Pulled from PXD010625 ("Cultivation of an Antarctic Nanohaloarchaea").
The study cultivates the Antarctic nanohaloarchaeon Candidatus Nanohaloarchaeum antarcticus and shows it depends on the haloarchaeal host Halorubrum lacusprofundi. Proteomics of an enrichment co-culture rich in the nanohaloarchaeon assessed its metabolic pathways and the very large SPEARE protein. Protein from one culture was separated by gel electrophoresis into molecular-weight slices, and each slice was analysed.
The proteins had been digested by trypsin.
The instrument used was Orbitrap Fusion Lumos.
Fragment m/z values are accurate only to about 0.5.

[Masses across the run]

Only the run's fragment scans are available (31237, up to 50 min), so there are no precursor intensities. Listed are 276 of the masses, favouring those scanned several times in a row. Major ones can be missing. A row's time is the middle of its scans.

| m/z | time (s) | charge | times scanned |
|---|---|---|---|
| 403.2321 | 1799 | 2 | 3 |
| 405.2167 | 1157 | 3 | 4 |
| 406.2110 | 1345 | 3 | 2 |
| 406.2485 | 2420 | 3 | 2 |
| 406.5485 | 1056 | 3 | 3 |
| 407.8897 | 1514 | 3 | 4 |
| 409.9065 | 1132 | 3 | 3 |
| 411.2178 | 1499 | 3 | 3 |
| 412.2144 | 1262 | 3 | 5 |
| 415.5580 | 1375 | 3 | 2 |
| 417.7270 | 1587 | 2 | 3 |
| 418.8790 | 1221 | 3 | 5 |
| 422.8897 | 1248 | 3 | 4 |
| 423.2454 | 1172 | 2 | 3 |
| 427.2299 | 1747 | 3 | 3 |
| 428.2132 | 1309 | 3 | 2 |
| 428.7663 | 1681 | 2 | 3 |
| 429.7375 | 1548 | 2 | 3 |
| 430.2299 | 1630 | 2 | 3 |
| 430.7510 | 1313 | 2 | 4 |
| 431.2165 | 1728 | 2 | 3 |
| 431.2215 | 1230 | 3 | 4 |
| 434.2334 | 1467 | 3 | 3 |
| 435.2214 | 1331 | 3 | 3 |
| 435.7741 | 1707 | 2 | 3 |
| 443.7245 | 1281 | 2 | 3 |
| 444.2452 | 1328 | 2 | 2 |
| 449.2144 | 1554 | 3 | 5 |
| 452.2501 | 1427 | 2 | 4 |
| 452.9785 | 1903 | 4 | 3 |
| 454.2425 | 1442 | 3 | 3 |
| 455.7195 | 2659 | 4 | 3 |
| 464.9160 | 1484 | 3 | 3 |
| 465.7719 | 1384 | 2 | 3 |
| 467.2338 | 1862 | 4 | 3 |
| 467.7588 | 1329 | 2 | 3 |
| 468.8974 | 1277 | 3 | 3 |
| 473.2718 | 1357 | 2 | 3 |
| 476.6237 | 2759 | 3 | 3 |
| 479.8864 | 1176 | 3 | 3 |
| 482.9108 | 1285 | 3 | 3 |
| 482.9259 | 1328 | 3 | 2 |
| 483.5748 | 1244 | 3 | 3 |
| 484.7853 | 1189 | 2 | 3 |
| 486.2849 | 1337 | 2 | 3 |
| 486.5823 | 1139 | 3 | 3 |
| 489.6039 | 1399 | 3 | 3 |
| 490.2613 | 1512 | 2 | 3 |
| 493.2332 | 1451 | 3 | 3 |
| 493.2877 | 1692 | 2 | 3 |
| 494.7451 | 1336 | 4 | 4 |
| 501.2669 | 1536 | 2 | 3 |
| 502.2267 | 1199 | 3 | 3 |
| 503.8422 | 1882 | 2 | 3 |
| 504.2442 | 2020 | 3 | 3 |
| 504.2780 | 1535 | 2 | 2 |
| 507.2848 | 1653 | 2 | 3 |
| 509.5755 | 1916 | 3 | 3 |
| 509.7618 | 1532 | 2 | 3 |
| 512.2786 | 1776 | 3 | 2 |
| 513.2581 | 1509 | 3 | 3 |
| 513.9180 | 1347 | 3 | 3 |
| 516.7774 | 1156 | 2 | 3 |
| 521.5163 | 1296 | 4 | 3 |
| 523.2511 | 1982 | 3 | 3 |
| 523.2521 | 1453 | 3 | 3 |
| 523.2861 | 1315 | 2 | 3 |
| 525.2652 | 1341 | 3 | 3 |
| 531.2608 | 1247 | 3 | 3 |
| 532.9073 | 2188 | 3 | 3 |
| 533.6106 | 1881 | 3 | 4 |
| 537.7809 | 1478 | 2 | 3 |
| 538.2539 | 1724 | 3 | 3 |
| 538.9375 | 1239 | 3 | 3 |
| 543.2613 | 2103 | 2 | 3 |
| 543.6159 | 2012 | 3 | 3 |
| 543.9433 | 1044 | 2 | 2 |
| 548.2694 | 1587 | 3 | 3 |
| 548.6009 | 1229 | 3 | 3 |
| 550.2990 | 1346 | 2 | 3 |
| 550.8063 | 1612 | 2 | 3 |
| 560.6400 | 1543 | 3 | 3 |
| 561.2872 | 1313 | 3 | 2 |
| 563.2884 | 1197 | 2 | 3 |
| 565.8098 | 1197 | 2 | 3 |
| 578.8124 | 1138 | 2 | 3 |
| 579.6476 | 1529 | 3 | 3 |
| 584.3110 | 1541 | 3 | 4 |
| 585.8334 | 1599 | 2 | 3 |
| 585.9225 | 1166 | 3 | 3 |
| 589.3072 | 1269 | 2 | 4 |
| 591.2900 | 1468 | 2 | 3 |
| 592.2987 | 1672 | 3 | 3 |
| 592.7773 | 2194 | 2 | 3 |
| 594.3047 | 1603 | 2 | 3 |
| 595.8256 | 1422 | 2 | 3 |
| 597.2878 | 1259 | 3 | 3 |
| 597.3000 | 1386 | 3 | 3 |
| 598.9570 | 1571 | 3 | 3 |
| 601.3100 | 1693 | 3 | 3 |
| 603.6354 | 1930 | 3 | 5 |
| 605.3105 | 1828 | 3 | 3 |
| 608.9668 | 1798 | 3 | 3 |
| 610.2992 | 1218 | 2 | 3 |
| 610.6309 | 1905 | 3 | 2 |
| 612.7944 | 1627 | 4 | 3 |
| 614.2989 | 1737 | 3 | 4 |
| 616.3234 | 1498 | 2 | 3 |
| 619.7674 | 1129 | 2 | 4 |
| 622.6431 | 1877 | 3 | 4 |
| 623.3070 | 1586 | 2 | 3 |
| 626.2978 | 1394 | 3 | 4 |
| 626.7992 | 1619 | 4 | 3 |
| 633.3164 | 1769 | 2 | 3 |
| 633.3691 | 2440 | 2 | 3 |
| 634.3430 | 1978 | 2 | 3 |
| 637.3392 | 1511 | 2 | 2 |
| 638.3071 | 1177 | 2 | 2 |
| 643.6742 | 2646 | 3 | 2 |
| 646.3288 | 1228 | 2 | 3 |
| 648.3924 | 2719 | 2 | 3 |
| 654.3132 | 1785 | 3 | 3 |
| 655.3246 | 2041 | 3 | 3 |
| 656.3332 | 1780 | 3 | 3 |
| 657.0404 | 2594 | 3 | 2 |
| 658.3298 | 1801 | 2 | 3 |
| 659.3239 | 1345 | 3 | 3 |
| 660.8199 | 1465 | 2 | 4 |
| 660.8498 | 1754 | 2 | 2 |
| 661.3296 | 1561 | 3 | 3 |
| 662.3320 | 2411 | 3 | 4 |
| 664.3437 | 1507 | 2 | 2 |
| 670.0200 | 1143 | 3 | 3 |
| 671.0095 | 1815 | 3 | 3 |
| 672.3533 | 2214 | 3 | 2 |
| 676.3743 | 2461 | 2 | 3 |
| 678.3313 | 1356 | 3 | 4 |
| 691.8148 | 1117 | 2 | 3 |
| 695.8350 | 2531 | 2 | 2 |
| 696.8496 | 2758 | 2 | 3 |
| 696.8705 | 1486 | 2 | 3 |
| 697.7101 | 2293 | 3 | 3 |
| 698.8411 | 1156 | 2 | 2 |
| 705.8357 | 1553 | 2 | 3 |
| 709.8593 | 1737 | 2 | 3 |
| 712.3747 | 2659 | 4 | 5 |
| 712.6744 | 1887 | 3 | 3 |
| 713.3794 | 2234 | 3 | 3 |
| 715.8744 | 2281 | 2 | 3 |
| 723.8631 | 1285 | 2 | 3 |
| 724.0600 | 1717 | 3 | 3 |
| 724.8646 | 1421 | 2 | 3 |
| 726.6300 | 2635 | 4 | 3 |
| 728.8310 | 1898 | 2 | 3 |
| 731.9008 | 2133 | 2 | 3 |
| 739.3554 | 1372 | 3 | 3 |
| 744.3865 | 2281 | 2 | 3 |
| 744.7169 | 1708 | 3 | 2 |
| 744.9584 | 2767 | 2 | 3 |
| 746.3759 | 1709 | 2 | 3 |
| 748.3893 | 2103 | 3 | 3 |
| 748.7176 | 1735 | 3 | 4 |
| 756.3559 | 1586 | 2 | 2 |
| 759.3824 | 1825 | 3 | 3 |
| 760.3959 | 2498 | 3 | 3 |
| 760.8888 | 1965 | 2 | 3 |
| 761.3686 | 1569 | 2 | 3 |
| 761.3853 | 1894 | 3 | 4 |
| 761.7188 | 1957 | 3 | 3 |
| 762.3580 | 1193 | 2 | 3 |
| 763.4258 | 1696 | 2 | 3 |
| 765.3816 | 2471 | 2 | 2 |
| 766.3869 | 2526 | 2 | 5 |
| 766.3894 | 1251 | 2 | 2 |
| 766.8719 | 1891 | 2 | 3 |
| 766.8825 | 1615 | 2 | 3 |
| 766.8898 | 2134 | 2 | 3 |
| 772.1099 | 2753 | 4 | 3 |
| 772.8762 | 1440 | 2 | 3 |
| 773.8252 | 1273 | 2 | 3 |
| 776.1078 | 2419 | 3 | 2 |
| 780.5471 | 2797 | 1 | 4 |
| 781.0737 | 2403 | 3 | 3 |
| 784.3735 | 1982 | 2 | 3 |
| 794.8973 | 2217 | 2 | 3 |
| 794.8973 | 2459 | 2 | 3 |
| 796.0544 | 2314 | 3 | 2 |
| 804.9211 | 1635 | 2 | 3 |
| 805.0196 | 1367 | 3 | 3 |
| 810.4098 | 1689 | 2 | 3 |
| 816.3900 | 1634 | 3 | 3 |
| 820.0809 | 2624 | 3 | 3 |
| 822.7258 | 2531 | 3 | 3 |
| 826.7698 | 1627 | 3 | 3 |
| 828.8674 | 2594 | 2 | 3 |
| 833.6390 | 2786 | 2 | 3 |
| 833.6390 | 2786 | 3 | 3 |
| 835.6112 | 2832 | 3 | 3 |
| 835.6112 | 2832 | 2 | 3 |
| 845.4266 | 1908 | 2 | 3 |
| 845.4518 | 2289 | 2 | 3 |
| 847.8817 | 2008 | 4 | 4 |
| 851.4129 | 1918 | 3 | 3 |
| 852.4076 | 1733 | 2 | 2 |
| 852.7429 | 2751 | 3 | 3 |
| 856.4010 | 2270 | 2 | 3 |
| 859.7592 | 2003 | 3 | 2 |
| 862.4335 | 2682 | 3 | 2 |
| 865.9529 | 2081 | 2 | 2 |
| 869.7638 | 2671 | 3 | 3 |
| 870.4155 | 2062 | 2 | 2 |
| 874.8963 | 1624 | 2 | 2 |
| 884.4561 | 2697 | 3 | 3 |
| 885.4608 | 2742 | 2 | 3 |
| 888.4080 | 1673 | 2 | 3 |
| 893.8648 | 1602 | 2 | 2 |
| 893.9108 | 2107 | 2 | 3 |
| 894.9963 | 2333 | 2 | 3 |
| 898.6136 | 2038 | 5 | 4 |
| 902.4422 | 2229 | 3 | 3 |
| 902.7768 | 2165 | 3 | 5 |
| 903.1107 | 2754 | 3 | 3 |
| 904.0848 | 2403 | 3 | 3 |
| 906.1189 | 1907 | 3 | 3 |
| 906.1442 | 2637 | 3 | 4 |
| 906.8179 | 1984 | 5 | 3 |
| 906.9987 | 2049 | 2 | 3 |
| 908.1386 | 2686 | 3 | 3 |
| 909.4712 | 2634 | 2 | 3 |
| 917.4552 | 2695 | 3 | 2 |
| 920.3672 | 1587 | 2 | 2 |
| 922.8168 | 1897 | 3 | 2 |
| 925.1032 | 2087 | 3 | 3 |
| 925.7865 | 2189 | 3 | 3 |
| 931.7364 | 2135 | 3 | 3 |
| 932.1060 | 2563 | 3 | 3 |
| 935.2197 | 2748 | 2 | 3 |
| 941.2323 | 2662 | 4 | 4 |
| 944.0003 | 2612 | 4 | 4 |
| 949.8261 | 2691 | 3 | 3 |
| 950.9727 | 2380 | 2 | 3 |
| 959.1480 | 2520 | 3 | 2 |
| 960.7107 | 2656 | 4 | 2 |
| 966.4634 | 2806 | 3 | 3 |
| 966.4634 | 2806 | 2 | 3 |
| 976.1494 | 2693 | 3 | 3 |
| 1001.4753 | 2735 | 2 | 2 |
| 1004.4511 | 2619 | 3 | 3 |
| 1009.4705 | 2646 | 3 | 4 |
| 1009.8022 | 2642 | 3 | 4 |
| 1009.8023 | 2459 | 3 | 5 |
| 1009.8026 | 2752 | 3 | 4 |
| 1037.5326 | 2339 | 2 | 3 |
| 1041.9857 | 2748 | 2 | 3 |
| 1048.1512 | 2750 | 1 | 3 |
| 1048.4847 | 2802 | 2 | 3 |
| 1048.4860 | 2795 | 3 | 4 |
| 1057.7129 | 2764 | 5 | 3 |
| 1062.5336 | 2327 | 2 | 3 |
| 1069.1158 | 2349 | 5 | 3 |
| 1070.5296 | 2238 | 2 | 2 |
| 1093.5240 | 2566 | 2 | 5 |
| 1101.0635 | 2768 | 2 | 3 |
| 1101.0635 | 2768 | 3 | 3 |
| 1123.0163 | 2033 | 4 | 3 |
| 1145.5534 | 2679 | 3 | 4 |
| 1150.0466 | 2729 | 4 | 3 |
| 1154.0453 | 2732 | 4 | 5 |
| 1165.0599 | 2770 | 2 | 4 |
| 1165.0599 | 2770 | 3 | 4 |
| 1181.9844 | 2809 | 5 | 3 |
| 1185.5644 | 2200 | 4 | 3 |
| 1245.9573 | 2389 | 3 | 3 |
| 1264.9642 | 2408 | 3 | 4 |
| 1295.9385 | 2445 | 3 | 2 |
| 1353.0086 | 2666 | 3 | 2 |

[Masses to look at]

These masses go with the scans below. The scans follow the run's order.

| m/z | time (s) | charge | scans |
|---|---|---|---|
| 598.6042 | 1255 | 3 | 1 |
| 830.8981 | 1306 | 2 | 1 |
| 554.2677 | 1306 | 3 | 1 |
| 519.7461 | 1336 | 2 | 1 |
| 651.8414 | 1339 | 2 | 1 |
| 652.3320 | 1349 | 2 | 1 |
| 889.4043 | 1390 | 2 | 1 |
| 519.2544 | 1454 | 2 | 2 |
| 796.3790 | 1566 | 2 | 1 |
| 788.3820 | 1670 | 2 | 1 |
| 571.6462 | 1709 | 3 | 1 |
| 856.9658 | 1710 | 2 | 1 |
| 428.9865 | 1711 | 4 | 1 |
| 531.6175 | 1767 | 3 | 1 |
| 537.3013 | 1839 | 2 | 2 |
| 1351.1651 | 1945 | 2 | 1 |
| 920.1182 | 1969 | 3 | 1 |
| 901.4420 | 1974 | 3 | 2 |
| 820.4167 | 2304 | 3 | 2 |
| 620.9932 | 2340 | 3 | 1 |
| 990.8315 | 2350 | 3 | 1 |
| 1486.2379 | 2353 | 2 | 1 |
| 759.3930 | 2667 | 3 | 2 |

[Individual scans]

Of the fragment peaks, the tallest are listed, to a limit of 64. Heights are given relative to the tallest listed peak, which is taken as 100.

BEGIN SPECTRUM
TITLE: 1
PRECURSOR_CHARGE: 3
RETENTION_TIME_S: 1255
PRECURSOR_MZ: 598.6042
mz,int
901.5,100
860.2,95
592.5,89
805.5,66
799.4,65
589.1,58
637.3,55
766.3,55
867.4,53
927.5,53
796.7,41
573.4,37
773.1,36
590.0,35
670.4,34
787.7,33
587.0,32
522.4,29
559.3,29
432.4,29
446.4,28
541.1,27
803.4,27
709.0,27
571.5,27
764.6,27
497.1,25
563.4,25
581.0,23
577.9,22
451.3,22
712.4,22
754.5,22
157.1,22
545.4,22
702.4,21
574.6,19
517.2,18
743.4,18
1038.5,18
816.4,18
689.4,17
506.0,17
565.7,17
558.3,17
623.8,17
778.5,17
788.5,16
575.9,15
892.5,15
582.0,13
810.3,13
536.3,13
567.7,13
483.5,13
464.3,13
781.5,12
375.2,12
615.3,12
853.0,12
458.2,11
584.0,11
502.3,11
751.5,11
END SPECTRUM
Suggested sequence: AIERAEEQTEDM(ox)EAR
Match probability: 0.80
Other possibilities: ALERAEEQTDEM(ox)EAR, probability 0.15
More than one peptide fits the precursor and some of the fragments.
Annotation for the leading candidate: 592.5 = precursor-18^3+, 805.5 = y13^2+, 799.4 = b7, 637.3 = y5, 766.3 = y6, 867.4 = y7, 927.5 = b8, 670.4 = b6, 522.4 = y4, 157.1 = y1-18 or a2, 506.0 = b9-18^2+, 810.3 = b14^2+, 464.3 = b8^2+, 375.2 = y3

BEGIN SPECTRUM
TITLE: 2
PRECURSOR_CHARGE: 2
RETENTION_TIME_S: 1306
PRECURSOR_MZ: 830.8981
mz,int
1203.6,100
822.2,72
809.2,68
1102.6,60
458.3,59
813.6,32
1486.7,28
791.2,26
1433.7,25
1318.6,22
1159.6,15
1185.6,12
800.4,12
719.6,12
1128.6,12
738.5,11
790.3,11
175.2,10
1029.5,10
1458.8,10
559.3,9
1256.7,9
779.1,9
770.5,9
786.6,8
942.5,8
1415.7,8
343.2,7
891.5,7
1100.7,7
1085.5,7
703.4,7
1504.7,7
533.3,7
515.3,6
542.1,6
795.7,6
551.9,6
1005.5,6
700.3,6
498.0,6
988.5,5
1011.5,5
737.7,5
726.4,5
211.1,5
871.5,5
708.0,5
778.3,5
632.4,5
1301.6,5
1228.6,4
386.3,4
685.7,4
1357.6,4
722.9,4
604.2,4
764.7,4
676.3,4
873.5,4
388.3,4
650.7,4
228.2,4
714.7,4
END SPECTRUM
Suggested sequence: ARDDTPNTASVGATER
Match probability: 0.99
Annotation: 1203.6 = y12, 822.2 = precursor-18^2+, 1102.6 = y11, 458.3 = b4, 1486.7 = b15, 1433.7 = y14, 1318.6 = y13, 1185.6 = b12, 719.6 = y7, 1128.6 = b11, 790.3 = y8, 175.2 = y1, 1029.5 = b10, 1458.8 = a15, 559.3 = b5, 1256.7 = b13, 770.5 = b7, 942.5 = b9, 1415.7 = y14-18, 343.2 = b3, 891.5 = y9, 1100.7 = a11, 1085.5 = y11-17, 533.3 = y5, 515.3 = y5-18, 542.1 = b5-17, 551.9 = y11^2+, 1005.5 = y10, 988.5 = y10-17, 1011.5 = b10-18, 211.1 = b2-17, 871.5 = b8, 632.4 = y6, 1301.6 = y13-17, 1228.6 = a13, 1357.6 = b14, 873.5 = y9-18, 388.3 = y3-17, 228.2 = b2

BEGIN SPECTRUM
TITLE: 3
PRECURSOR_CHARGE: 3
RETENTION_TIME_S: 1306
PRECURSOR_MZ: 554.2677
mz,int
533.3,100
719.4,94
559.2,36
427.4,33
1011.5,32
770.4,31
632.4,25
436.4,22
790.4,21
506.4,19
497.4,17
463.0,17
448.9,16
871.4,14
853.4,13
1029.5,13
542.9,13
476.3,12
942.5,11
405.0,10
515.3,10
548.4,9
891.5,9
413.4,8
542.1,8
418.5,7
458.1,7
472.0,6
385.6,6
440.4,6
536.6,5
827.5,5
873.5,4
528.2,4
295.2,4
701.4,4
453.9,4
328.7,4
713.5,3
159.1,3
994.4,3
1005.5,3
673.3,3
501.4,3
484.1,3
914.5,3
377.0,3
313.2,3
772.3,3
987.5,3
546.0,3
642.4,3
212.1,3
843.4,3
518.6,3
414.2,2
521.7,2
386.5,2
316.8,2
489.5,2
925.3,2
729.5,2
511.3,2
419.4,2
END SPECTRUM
The same neutral mass as scan 2, in a different charge state and at about the same time. Recurring here: that scan's b9, b10, y5, y6, y7, y8, y9 and y10.
Suggested sequence: ARDDTPNTASVGATER
Match probability: 0.98
Annotation: 533.3 = y5, 719.4 = y7, 559.2 = b5, 427.4 = b8-18^2+, 1011.5 = b10-18, 770.4 = b7, 632.4 = y6, 436.4 = b8^2+, 790.4 = y8, 506.4 = b10-18^2+, 463.0 = b9-18^2+, 871.4 = b8, 853.4 = b8-18, 1029.5 = b10, 542.9 = y11-18^2+, 476.3 = y4, 942.5 = b9, 515.3 = b10^2+ or y5-18, 548.4 = precursor-18^3+, 891.5 = y9, 458.1 = b4, 472.0 = b9^2+, 385.6 = b7^2+, 873.5 = y9-18, 701.4 = y7-18, 328.7 = b6^2+, 1005.5 = y10, 987.5 = y10-18

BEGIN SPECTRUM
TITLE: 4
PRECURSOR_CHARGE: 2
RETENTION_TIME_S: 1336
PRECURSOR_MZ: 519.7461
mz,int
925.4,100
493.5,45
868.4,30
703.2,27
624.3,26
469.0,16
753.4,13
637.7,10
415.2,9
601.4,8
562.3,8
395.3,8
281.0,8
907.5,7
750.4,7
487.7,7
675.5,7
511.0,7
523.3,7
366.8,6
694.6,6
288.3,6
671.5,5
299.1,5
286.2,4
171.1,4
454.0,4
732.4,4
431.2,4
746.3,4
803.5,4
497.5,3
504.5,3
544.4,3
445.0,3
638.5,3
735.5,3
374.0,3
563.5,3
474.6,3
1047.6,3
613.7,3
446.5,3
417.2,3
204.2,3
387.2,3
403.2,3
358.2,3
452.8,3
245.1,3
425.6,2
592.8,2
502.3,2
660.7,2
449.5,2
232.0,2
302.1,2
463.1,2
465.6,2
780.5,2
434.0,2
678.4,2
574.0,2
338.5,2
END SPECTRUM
Suggested sequence: IGDETQYGR
Match probability: 0.99
Annotation: 925.4 = y8, 868.4 = y7, 624.3 = y5, 753.4 = y6, 415.2 = b4, 395.3 = y3, 907.5 = y8-18, 523.3 = y4, 286.2 = b3, 171.1 = b2, 387.2 = a4

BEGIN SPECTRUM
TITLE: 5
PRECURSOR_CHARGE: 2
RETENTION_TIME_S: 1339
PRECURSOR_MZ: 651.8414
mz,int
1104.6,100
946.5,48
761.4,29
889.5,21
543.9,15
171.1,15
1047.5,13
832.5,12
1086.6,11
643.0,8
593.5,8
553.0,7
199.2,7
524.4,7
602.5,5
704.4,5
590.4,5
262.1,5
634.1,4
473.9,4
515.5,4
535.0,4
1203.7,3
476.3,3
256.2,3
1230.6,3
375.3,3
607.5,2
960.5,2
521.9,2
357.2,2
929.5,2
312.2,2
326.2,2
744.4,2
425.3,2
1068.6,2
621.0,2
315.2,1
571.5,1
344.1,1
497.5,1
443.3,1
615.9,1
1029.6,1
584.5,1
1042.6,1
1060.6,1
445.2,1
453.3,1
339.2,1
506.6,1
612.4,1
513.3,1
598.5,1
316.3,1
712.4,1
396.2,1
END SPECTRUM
Suggested sequence: VIGSGGAGNNTISR
Match probability: 0.99
Annotation: 946.5 = y10, 761.4 = y7, 889.5 = y9, 832.5 = y8, 643.0 = precursor-18^2+, 524.4 = b7-18, 602.5 = y13^2+, 704.4 = y6, 590.4 = y5, 262.1 = y2, 473.9 = y10^2+, 1203.7 = y13, 476.3 = y4, 375.3 = y3

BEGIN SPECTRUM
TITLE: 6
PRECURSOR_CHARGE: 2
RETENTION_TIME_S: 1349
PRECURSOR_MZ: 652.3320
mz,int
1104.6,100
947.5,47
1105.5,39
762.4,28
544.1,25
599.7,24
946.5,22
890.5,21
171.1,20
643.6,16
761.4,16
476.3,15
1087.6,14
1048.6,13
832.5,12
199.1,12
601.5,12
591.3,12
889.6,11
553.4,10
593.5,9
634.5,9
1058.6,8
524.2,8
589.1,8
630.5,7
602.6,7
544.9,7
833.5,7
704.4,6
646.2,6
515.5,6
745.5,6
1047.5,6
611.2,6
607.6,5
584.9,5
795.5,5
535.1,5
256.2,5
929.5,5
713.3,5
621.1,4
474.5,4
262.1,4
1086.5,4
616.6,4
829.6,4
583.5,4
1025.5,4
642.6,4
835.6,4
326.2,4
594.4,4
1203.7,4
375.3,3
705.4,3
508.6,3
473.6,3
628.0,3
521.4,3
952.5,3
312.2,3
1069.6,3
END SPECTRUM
Relative to scan 5, the neutral mass is about 0.98 Da heavier. The peaks in common include that scan's y2, y3 and y4.
Suggested sequence: VIGSGGAGNN(deam)TISR
Match probability: 0.98
Annotation: 947.5 = y10, 762.4 = y7, 890.5 = y9, 643.6 = precursor-18^2+, 476.3 = y4, 591.3 = y5, 524.2 = b7-18, 713.3 = b9, 262.1 = y2, 1025.5 = b12-17, 375.3 = y3

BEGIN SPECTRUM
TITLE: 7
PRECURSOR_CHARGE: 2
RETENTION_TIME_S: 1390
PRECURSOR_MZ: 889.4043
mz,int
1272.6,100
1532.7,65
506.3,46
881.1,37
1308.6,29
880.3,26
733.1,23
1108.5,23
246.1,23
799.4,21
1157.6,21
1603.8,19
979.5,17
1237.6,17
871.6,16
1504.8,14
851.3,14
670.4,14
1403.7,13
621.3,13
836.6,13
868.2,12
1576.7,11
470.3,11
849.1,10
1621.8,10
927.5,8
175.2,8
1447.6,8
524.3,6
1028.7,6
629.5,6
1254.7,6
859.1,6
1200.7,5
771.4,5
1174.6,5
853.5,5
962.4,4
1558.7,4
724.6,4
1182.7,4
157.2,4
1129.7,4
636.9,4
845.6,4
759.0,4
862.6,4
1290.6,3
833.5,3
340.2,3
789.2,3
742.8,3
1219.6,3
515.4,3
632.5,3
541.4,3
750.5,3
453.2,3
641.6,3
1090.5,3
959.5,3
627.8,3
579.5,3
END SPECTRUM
Suggested sequence: AIERAEEQTEDMEAR
Match probability: 0.99
Annotation: 1272.6 = b11, 1532.7 = b13, 506.3 = y4, 1308.6 = y11, 880.3 = precursor-18^2+, 733.1 = y12^2+, 1108.5 = y9, 246.1 = y2, 799.4 = b7, 1157.6 = b10, 1603.8 = b14, 979.5 = y8, 1237.6 = y10, 1504.8 = a13, 851.3 = y7, 670.4 = b6, 1403.7 = b12, 621.3 = y5, 1576.7 = y13-17, 470.3 = b4, 927.5 = b8, 175.2 = y1, 1447.6 = y12-17, 524.3 = b5-17, 1028.7 = b9, 1254.7 = b11-18, 771.4 = a7, 962.4 = y8-17, 1129.7 = a10, 636.9 = b11^2+, 1290.6 = y11-18, 833.5 = y7-18, 1219.6 = y10-18, 541.4 = b5, 750.5 = y6, 453.2 = b4-17, 1090.5 = y9-18

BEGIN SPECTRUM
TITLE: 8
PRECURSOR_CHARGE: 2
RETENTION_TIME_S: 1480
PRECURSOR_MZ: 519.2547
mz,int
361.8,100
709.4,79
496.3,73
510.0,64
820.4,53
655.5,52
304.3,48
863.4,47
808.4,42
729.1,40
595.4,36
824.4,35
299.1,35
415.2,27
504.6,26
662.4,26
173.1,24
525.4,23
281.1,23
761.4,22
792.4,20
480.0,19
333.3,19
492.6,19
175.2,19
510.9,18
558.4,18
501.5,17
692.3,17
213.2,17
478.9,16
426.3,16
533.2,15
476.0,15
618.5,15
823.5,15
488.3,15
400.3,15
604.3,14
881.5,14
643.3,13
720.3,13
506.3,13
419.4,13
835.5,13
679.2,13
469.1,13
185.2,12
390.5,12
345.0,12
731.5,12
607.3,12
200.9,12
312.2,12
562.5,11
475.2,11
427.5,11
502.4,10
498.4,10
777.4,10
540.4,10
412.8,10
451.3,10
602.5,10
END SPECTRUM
Suggested sequence: RGEYLDER
Match probability: 0.65
Annotation: 510.0 = precursor-18^2+, 304.3 = y2, 863.4 = b7, 824.4 = y6, 175.2 = y1, 488.3 = b4-18, 881.5 = y7, 506.3 = b4, 419.4 = y3, 412.8 = y6^2+

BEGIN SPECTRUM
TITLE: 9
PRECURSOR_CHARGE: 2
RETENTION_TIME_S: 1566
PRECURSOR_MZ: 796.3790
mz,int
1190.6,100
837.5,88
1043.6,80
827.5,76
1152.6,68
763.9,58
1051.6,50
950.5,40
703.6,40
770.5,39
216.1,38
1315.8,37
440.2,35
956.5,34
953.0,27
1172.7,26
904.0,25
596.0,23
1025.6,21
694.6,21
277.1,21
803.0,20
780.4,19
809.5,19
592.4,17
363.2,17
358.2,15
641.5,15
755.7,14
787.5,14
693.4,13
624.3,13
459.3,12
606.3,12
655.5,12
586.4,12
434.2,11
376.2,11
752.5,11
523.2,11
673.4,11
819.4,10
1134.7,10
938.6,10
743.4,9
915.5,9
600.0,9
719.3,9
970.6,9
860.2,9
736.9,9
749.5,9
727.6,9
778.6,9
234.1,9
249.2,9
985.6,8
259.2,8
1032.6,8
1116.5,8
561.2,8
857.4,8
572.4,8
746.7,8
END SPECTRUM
Suggested sequence: M(ox)EYTTLGSTGTTVSK
Match probability: 0.99
Annotation: 837.5 = y9, 1152.6 = y12, 1051.6 = y11, 950.5 = y10, 216.1 = y2-18, 1315.8 = y13, 440.2 = b3, 277.1 = b2, 780.4 = y8, 592.4 = y6, 787.5 = precursor-18^2+, 693.4 = y7, 624.3 = b5-18, 434.2 = y4, 523.2 = b4-18, 819.4 = y9-18, 234.1 = y2, 249.2 = a2, 259.2 = b2-18

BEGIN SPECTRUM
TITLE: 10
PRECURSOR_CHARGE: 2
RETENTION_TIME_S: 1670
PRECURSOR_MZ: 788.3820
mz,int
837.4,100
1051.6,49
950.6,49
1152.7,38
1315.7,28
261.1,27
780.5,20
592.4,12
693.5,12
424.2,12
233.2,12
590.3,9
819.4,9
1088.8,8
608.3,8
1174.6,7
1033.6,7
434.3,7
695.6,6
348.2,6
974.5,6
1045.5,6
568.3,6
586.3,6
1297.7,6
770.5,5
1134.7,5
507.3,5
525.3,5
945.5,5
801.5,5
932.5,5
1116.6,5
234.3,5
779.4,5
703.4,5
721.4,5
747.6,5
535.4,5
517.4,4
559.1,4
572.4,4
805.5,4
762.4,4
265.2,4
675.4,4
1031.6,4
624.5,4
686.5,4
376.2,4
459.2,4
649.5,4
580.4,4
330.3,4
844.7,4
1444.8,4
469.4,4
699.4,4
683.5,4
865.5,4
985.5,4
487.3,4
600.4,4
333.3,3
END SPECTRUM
Against scan 9, this peptide measures about 15.99 Da lighter. The peaks in common include that scan's y6, y7, y8, y9, y10, y11, y12 and y13. Shifted by that mass: that scan's b2 to 261.1, b3 to 424.2.
Suggested sequence: MEYTTLGSTGTTVSK
Match probability: 0.99
Annotation: 837.4 = y9, 1051.6 = y11, 950.6 = y10, 1152.7 = y12, 1315.7 = y13, 261.1 = b2, 780.5 = y8, 592.4 = y6, 693.5 = y7, 424.2 = b3, 233.2 = a2, 819.4 = y9-18, 608.3 = b5-18, 1033.6 = y11-18, 434.3 = y4, 1297.7 = y13-18, 1134.7 = y12-18, 507.3 = b4-18, 525.3 = b4, 932.5 = y10-18, 721.4 = b6-18, 535.4 = y5, 762.4 = y8-18, 675.4 = y7-18, 1444.8 = y14, 865.5 = b8-18, 333.3 = y3

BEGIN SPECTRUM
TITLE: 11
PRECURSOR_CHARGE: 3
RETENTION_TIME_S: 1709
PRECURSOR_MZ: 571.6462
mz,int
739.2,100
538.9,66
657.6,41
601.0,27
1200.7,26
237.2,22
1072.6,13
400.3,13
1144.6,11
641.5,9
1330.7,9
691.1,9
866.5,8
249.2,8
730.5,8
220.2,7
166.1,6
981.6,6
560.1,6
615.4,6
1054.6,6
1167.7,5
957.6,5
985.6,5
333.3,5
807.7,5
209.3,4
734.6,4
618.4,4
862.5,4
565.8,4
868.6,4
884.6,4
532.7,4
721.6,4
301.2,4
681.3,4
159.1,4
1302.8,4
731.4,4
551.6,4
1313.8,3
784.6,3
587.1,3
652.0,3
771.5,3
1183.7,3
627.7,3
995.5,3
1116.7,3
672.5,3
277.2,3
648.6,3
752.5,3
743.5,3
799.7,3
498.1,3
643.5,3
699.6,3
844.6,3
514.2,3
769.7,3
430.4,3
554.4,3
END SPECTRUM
Suggested sequence: VHYLGASTLRPNAWK
Match probability: 0.99
Annotation: 739.2 = y13^2+, 538.9 = y14^3+, 657.6 = y12^2+, 601.0 = y11^2+, 1200.7 = y11, 237.2 = b2, 1072.6 = y9, 400.3 = b3, 641.5 = b6, 691.1 = b13^2+, 615.4 = y5, 1054.6 = y9-18, 985.6 = y8, 333.3 = y2, 807.7 = y14^2+, 209.3 = a2, 884.6 = y7, 159.1 = immonium W, 1313.8 = y12, 771.5 = y6, 1183.7 = y11-17

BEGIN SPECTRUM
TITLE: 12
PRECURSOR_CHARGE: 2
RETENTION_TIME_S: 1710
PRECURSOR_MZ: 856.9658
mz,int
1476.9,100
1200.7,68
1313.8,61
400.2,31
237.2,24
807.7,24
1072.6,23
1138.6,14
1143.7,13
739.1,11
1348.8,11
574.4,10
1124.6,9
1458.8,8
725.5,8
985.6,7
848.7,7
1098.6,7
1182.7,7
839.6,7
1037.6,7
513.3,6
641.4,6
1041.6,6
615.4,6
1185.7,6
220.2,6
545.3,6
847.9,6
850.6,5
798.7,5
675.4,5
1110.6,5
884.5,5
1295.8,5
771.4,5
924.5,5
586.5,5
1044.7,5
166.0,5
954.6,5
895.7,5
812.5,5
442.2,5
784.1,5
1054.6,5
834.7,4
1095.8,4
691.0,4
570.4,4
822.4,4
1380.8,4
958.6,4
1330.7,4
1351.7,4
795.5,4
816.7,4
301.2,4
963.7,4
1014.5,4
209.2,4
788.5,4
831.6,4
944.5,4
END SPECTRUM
The same neutral mass as scan 11, at another charge and at about the same time. The peaks in common include scan 11's y6, y7, y8, y9, y11, y12, y13^2+ and y14^2+.
Suggested sequence: VHYLGASTLRPNAWK
Match probability: 0.99
Annotation: 1476.9 = y13, 1200.7 = y11, 1313.8 = y12, 400.2 = b3, 237.2 = b2, 807.7 = y14^2+, 1072.6 = y9, 1143.7 = y10, 739.1 = y13^2+, 1458.8 = y13-18, 985.6 = y8, 1098.6 = b10, 1182.7 = y11-18, 513.3 = b4, 641.4 = b6, 615.4 = y5, 220.2 = b2-17, 884.5 = y7, 1295.8 = y12-18, 771.4 = y6, 924.5 = b9-18, 1054.6 = y9-18, 570.4 = b5, 1380.8 = b13, 209.2 = a2

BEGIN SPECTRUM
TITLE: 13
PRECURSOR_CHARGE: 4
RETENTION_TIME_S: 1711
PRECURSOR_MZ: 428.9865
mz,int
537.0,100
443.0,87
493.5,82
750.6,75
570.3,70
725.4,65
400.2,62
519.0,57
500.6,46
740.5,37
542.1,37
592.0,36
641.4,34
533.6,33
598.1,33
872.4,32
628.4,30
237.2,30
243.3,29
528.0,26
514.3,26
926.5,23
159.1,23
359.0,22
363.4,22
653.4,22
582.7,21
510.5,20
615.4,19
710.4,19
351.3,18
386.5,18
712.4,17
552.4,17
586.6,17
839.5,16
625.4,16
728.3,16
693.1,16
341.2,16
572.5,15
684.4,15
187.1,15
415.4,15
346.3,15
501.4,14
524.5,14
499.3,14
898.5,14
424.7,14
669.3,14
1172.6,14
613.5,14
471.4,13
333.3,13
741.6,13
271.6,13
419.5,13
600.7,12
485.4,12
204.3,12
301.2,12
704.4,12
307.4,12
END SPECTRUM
Same neutral mass as scan 11, in a different charge state and at about the same time. Recurring here: that scan's b2, b3, b6, y2, y5 and y11^2+.
Suggested sequence: VHYLGASTLRPNAWK
Match probability: 0.99
Annotation: 537.0 = y9^2+, 443.0 = y7^2+, 493.5 = y8^2+, 570.3 = b5, 400.2 = b3, 641.4 = b6, 237.2 = b2, 528.0 = y9-18^2+, 159.1 = immonium W, 615.4 = y5, 710.4 = b7-18, 552.4 = b5-18, 728.3 = b7, 572.5 = y10^2+, 415.4 = b8^2+, 424.7 = precursor-18^4+, 333.3 = y2, 600.7 = y11^2+

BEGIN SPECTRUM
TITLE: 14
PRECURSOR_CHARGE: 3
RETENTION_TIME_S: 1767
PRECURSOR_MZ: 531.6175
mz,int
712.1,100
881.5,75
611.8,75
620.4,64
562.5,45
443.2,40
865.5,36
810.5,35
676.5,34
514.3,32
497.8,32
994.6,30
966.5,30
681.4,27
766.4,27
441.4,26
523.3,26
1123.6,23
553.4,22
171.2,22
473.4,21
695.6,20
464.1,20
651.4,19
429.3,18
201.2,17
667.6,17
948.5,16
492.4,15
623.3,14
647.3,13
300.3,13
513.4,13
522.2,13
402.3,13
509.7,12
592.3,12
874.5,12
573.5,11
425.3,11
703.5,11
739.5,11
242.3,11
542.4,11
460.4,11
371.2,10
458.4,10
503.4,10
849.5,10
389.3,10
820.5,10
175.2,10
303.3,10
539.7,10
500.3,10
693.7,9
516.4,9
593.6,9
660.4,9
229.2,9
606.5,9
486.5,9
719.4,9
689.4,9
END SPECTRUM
Suggested sequence: AVAEVEIAEAHAVAGR
Match probability: 0.99
Annotation: 712.1 = y14^2+, 881.5 = y9, 611.8 = y12^2+, 562.5 = y11^2+, 810.5 = y8, 676.5 = y13^2+, 497.8 = y10^2+, 994.6 = y10, 681.4 = y7, 441.4 = y9^2+, 1123.6 = y11, 171.2 = b2, 473.4 = y5, 492.4 = b10^2+, 402.3 = y4, 242.3 = b3, 371.2 = b4, 175.2 = y1, 303.3 = y3

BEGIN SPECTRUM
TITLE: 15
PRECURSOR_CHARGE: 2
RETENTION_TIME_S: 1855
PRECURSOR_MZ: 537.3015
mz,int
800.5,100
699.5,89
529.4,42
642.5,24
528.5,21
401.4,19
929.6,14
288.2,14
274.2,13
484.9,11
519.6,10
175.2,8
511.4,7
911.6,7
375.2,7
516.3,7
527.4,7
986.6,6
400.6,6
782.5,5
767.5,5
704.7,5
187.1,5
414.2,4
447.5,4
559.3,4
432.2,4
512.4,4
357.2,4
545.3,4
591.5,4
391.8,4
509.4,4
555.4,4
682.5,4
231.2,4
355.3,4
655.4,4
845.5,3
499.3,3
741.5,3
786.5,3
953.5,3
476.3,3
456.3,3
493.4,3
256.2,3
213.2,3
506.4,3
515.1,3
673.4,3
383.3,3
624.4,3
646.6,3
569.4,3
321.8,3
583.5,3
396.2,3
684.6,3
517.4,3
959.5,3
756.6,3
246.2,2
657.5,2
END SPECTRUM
Suggested sequence: SGETGLQILR
Match probability: 0.99
Annotation: 800.5 = y7, 699.5 = y6, 529.4 = y4, 642.5 = y5, 528.5 = precursor-18^2+, 401.4 = y3, 929.6 = y8, 288.2 = y2, 274.2 = b3, 484.9 = y9-18^2+, 175.2 = y1, 511.4 = y4-18, 911.6 = y8-18, 375.2 = b4, 986.6 = y9, 782.5 = y7-18, 414.2 = b5-18, 432.2 = b5, 357.2 = b4-18, 545.3 = b6, 682.5 = y6-17, 655.4 = b7-18, 786.5 = b8, 256.2 = b3-18, 673.4 = b7, 383.3 = y3-18, 624.4 = y5-18, 246.2 = a3

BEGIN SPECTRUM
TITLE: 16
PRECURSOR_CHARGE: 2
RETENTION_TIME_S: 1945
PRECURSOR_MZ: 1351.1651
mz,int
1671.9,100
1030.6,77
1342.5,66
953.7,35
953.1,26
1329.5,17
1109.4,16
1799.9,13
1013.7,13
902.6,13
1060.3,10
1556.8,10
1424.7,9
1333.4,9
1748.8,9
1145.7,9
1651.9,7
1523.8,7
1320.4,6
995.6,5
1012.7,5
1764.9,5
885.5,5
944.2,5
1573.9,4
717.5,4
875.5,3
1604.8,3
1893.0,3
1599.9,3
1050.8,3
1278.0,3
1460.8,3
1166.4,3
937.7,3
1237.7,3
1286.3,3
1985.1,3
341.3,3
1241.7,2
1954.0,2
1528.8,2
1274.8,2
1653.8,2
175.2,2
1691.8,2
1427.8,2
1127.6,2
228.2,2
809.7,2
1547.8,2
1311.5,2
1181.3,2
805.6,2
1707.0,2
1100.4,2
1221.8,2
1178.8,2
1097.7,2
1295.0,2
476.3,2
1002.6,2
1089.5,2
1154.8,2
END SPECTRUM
Suggested sequence: LNIIEVDRGSGSWEDQPGGTNSLTR
Match probability: 0.99
Annotation: 1671.9 = b15, 1030.6 = y10, 1342.5 = precursor-18^2+, 953.7 = b8, 953.1 = y18^2+, 1799.9 = b16, 1013.7 = y10-17, 902.6 = y9, 1060.3 = y20^2+, 1556.8 = b14, 1748.8 = y17, 1145.7 = y11, 1012.7 = y10-18, 885.5 = y9-17, 944.2 = y18-18^2+, 1604.8 = y15, 1460.8 = y13, 1237.7 = y23^2+, 341.3 = b3, 1241.7 = b12, 1954.0 = b18, 1528.8 = a14, 1274.8 = y12, 1653.8 = b15-18, 175.2 = y1, 1691.8 = y16, 1427.8 = b13, 1127.6 = y11-18, 228.2 = b2, 1547.8 = y14, 805.6 = y8, 1097.7 = b10, 476.3 = y4

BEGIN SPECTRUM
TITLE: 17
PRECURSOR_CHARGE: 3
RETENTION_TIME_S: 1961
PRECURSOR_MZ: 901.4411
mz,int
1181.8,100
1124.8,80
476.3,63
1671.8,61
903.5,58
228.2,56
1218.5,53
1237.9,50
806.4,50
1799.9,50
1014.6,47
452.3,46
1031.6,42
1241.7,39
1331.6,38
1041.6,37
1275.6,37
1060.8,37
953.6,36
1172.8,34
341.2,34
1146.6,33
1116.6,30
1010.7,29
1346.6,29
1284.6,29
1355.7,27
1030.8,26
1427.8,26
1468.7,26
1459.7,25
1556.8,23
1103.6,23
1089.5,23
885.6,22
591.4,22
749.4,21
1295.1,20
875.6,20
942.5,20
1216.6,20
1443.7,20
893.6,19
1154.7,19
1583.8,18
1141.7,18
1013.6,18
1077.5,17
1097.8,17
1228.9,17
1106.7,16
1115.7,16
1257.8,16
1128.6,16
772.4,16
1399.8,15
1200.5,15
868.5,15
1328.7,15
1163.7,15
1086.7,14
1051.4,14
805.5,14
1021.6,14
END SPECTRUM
Relative to scan 16, this peptide measures about 0.99 Da heavier. Shared peaks include scan 16's b12, b13, b14, b15, b16, y4, y20^2+ and y23^2+.
Suggested sequence: LNIIEVDRGSGSWEDQPGGTN(deam)SLTR
Match probability: 0.98
Annotation: 1181.8 = y22^2+, 1124.8 = y21^2+, 476.3 = y4, 1671.8 = b15, 903.5 = y9, 228.2 = b2, 1237.9 = y23^2+, 806.4 = y8, 1799.9 = b16, 452.3 = y9^2+, 1031.6 = y10, 1241.7 = b12, 1275.6 = y12, 1060.8 = y20^2+, 953.6 = y18^2+ or b8, 341.2 = b3, 1146.6 = y11, 1010.7 = b9, 1427.8 = b13, 1556.8 = b14, 885.6 = y9-18, 591.4 = y5, 749.4 = y7, 1295.1 = y24^2+, 875.6 = y17^2+, 1443.7 = y13-18, 1154.7 = b11, 1013.6 = y10-18, 1097.8 = b10, 1128.6 = y11-18

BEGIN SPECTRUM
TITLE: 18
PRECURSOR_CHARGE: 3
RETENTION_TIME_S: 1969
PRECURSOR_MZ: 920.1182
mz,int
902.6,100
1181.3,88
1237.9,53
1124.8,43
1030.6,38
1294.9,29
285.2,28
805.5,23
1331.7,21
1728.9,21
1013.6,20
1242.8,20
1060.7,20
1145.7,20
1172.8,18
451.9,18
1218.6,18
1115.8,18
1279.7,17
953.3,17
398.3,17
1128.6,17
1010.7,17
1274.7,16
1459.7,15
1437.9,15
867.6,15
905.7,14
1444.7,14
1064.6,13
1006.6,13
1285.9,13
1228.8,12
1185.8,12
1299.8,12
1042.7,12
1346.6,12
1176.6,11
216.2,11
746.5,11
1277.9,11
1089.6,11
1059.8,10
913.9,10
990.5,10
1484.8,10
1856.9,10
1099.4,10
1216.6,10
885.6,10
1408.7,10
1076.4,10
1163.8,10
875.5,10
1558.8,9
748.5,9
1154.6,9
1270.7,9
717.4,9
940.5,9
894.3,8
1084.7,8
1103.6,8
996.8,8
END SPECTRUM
Relative to scan 16, this peptide measures about 57.02 Da heavier. Shared peaks include scan 16's y8, y9, y10, y11, y12, y18^2+ and y23^2+. Shifted by that mass: scan 16's b2 to 285.2, b3 to 398.3, b10 to 1154.6, b13 to 1484.8, b15 to 1728.9.
Suggested sequence: (cam)-LNIIEVDRGSGSWEDQPGGTNSLTR
Match probability: 0.55
Annotation: 902.6 = y9, 1181.3 = y22^2+, 1237.9 = y23^2+, 1124.8 = y21^2+, 1030.6 = y10, 1294.9 = y24^2+, 285.2 = b2, 805.5 = y8, 1728.9 = b15, 1013.6 = y10-17, 1145.7 = y11, 451.9 = y9^2+, 1115.8 = y21-18^2+, 953.3 = y18^2+, 398.3 = b3, 1128.6 = y11-17, 1010.7 = b8 or y19^2+, 1274.7 = y12, 1285.9 = y24-18^2+, 1228.8 = y23-18^2+, 1185.8 = b22^2+, 1484.8 = b13, 1856.9 = b16, 885.6 = y9-17, 748.5 = y7, 1154.6 = b10

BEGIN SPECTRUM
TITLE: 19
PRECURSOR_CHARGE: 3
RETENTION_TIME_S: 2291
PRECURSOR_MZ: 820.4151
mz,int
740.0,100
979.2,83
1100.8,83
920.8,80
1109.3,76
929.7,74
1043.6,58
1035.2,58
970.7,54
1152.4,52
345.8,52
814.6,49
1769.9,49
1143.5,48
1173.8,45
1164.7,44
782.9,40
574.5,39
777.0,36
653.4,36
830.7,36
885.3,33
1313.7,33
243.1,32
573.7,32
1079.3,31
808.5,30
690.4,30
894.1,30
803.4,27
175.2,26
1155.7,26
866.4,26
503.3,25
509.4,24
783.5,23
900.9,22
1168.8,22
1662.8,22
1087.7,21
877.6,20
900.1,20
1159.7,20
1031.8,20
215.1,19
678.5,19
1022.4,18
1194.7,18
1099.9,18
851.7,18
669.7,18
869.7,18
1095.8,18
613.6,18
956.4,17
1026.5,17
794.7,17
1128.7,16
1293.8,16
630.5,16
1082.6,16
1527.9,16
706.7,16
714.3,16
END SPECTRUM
Suggested sequence: IEMEVAQAGRLDEVLDEMVRR
Match probability: 0.95
Annotation: 740.0 = y19^3+, 979.2 = y17^2+, 1109.3 = y19^2+, 929.7 = y16^2+ or b9, 1043.6 = y18^2+, 345.8 = y5^2+, 814.6 = precursor-18^3+, 1769.9 = b16, 1143.5 = b20^2+, 1173.8 = y20^2+, 782.9 = y20^3+, 653.4 = y17^3+, 885.3 = b16^2+ or y15-18^2+, 1313.7 = b12, 243.1 = b2, 690.4 = y5, 894.1 = y15^2+, 175.2 = y1, 503.3 = b4, 509.4 = y8^2+, 783.5 = b7-18, 215.1 = a2, 794.7 = y13^2+, 1128.7 = y9-18

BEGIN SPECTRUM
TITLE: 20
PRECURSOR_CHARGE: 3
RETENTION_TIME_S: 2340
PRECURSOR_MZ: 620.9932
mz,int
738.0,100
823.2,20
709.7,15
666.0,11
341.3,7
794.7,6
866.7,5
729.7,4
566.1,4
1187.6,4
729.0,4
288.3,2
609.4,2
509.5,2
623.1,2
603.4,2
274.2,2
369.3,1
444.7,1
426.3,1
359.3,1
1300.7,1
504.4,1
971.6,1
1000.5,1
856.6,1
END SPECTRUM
Suggested sequence: ESGIGSSLLERVESELR
Match probability: 0.99
Annotation: 738.0 = y13^2+, 823.2 = y15^2+, 709.7 = y12^2+, 666.0 = y11^2+, 794.7 = y14^2+, 866.7 = y16^2+, 566.1 = y9^2+, 729.0 = y13-18^2+, 288.3 = y2, 274.2 = b3, 504.4 = y4

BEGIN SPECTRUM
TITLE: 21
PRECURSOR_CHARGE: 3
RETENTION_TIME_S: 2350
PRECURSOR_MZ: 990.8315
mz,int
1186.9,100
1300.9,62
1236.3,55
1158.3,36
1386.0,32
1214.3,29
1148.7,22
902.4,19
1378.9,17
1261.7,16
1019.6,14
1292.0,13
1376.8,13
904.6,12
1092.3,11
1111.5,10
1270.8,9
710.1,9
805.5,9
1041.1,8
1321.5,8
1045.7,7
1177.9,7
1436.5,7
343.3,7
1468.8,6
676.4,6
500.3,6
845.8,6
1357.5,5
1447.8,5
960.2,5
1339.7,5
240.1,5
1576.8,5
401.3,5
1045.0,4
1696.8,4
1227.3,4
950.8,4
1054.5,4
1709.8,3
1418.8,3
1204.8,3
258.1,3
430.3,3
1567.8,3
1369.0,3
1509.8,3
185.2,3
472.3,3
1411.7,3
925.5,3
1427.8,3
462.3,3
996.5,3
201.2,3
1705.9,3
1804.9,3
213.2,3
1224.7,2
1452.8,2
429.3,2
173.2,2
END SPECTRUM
Suggested sequence: VTGIEVGPEQRVEEADIEDVETLWTR
Match probability: 0.99
Annotation: 1186.9 = y20^2+, 1300.9 = y22^2+, 1236.3 = y21^2+, 1158.3 = y19^2+, 1386.0 = y24^2+, 1148.7 = y9, 1261.7 = y10, 1019.6 = y8, 1292.0 = y22-18^2+, 1376.8 = y11 or b13-18, 904.6 = y7, 805.5 = y6, 1436.5 = y25^2+, 343.3 = a4, 676.4 = y5, 500.3 = b5, 1357.5 = y23^2+, 1447.8 = y12, 240.1 = b3-18, 1576.8 = y13, 1045.0 = y17^2+, 1227.3 = y21-18^2+, 1709.8 = b16, 462.3 = y3, 201.2 = b2, 1705.9 = y14, 1804.9 = y15, 173.2 = a2

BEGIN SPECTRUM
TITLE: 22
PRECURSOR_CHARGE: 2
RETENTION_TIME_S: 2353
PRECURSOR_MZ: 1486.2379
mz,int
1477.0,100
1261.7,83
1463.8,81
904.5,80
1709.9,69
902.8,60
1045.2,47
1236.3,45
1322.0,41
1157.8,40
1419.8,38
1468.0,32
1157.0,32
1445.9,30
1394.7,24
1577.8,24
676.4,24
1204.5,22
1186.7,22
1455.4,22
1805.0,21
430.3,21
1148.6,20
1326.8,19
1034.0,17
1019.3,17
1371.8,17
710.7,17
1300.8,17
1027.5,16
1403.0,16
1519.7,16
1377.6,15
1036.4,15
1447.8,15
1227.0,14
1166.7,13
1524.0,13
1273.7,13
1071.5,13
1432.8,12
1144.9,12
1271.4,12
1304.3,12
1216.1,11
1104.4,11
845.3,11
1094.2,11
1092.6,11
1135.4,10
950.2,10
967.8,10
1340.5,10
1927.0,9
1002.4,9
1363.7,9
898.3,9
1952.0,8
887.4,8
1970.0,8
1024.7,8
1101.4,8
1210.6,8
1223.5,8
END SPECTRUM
Suggested sequence: VTGIEVGPEQRVEEADIEDVETLWTR picked at isotope +1
Match probability: 0.99
Annotation: 1477.0 = precursor-18^2+, 1261.7 = y10, 904.5 = y7, 1709.9 = b16, 902.8 = y15^2+, 1045.2 = y17^2+, 1236.3 = y21^2+, 1394.7 = b13, 1577.8 = b15-17, 676.4 = y5, 1186.7 = y20^2+, 1805.0 = y15 or b17-18, 1148.6 = y9 or b11-18, 1034.0 = b19^2+, 1300.8 = y22^2+, 1447.8 = y12, 1166.7 = b11, 1952.0 = b18, 887.4 = y7-17

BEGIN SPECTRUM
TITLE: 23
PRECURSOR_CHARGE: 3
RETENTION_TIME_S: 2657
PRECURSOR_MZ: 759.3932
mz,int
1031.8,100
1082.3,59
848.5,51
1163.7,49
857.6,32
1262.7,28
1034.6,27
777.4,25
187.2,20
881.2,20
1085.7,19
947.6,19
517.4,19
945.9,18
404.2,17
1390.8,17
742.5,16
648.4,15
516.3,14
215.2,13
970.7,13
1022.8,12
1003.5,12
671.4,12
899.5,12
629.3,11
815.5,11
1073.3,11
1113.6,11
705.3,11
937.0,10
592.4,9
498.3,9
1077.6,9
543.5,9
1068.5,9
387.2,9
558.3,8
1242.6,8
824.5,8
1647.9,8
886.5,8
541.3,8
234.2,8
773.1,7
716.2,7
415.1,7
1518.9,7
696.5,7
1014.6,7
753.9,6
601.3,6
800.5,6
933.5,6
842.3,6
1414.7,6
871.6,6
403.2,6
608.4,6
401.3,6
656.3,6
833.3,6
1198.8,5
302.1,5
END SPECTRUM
Suggested sequence: LTGDEIEQKVESVAEMLGISK
Match probability: 0.99
Annotation: 1031.8 = y19^2+, 1082.3 = y20^2+, 848.5 = y8, 1163.7 = y11, 1262.7 = y12, 1034.6 = y10, 777.4 = y7, 187.2 = a2, 881.2 = y16^2+, 947.6 = y9, 517.4 = y5, 945.9 = y17^2+, 404.2 = y4, 1390.8 = y13, 648.4 = y6, 516.3 = b5, 215.2 = b2, 1003.5 = y18^2+, 629.3 = b6, 1073.3 = y20-18^2+, 1113.6 = b10, 937.0 = b17^2+, 498.3 = b5-18, 387.2 = b4, 1242.6 = b11, 824.5 = y15^2+, 1647.9 = y15, 886.5 = b8, 234.2 = y2, 1518.9 = y14, 1014.6 = b9, 601.3 = a6, 871.6 = b16-18^2+, 656.3 = b12-18^2+

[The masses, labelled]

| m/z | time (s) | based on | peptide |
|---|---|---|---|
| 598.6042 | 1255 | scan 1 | AIERAEEQTEDM(ox)EAR (uncertain) |
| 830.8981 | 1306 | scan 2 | ARDDTPNTASVGATER |
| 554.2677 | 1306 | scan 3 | ARDDTPNTASVGATER |
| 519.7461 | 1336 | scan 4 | IGDETQYGR |
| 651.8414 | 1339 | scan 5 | VIGSGGAGNNTISR |
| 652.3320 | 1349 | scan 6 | VIGSGGAGNN(deam)TISR |
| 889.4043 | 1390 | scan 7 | AIERAEEQTEDMEAR |
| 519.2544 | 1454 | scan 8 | RGEYLDER (uncertain) |
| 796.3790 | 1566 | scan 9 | M(ox)EYTTLGSTGTTVSK |
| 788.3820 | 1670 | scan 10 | MEYTTLGSTGTTVSK |
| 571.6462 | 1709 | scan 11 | VHYLGASTLRPNAWK |
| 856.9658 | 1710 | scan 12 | VHYLGASTLRPNAWK |
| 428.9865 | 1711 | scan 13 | VHYLGASTLRPNAWK |
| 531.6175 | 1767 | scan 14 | AVAEVEIAEAHAVAGR |
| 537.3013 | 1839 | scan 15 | SGETGLQILR |
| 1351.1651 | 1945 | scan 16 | LNIIEVDRGSGSWEDQPGGTNSLTR |
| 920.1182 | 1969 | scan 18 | (cam)-LNIIEVDRGSGSWEDQPGGTNSLTR (uncertain) |
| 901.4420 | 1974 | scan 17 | LNIIEVDRGSGSWEDQPGGTN(deam)SLTR |
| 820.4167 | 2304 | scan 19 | IEMEVAQAGRLDEVLDEMVRR |
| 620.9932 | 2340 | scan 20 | ESGIGSSLLERVESELR |
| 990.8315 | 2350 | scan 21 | VTGIEVGPEQRVEEADIEDVETLWTR |
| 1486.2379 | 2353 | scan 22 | VTGIEVGPEQRVEEADIEDVETLWTR picked at isotope +1 |
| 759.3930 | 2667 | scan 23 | LTGDEIEQKVESVAEMLGISK |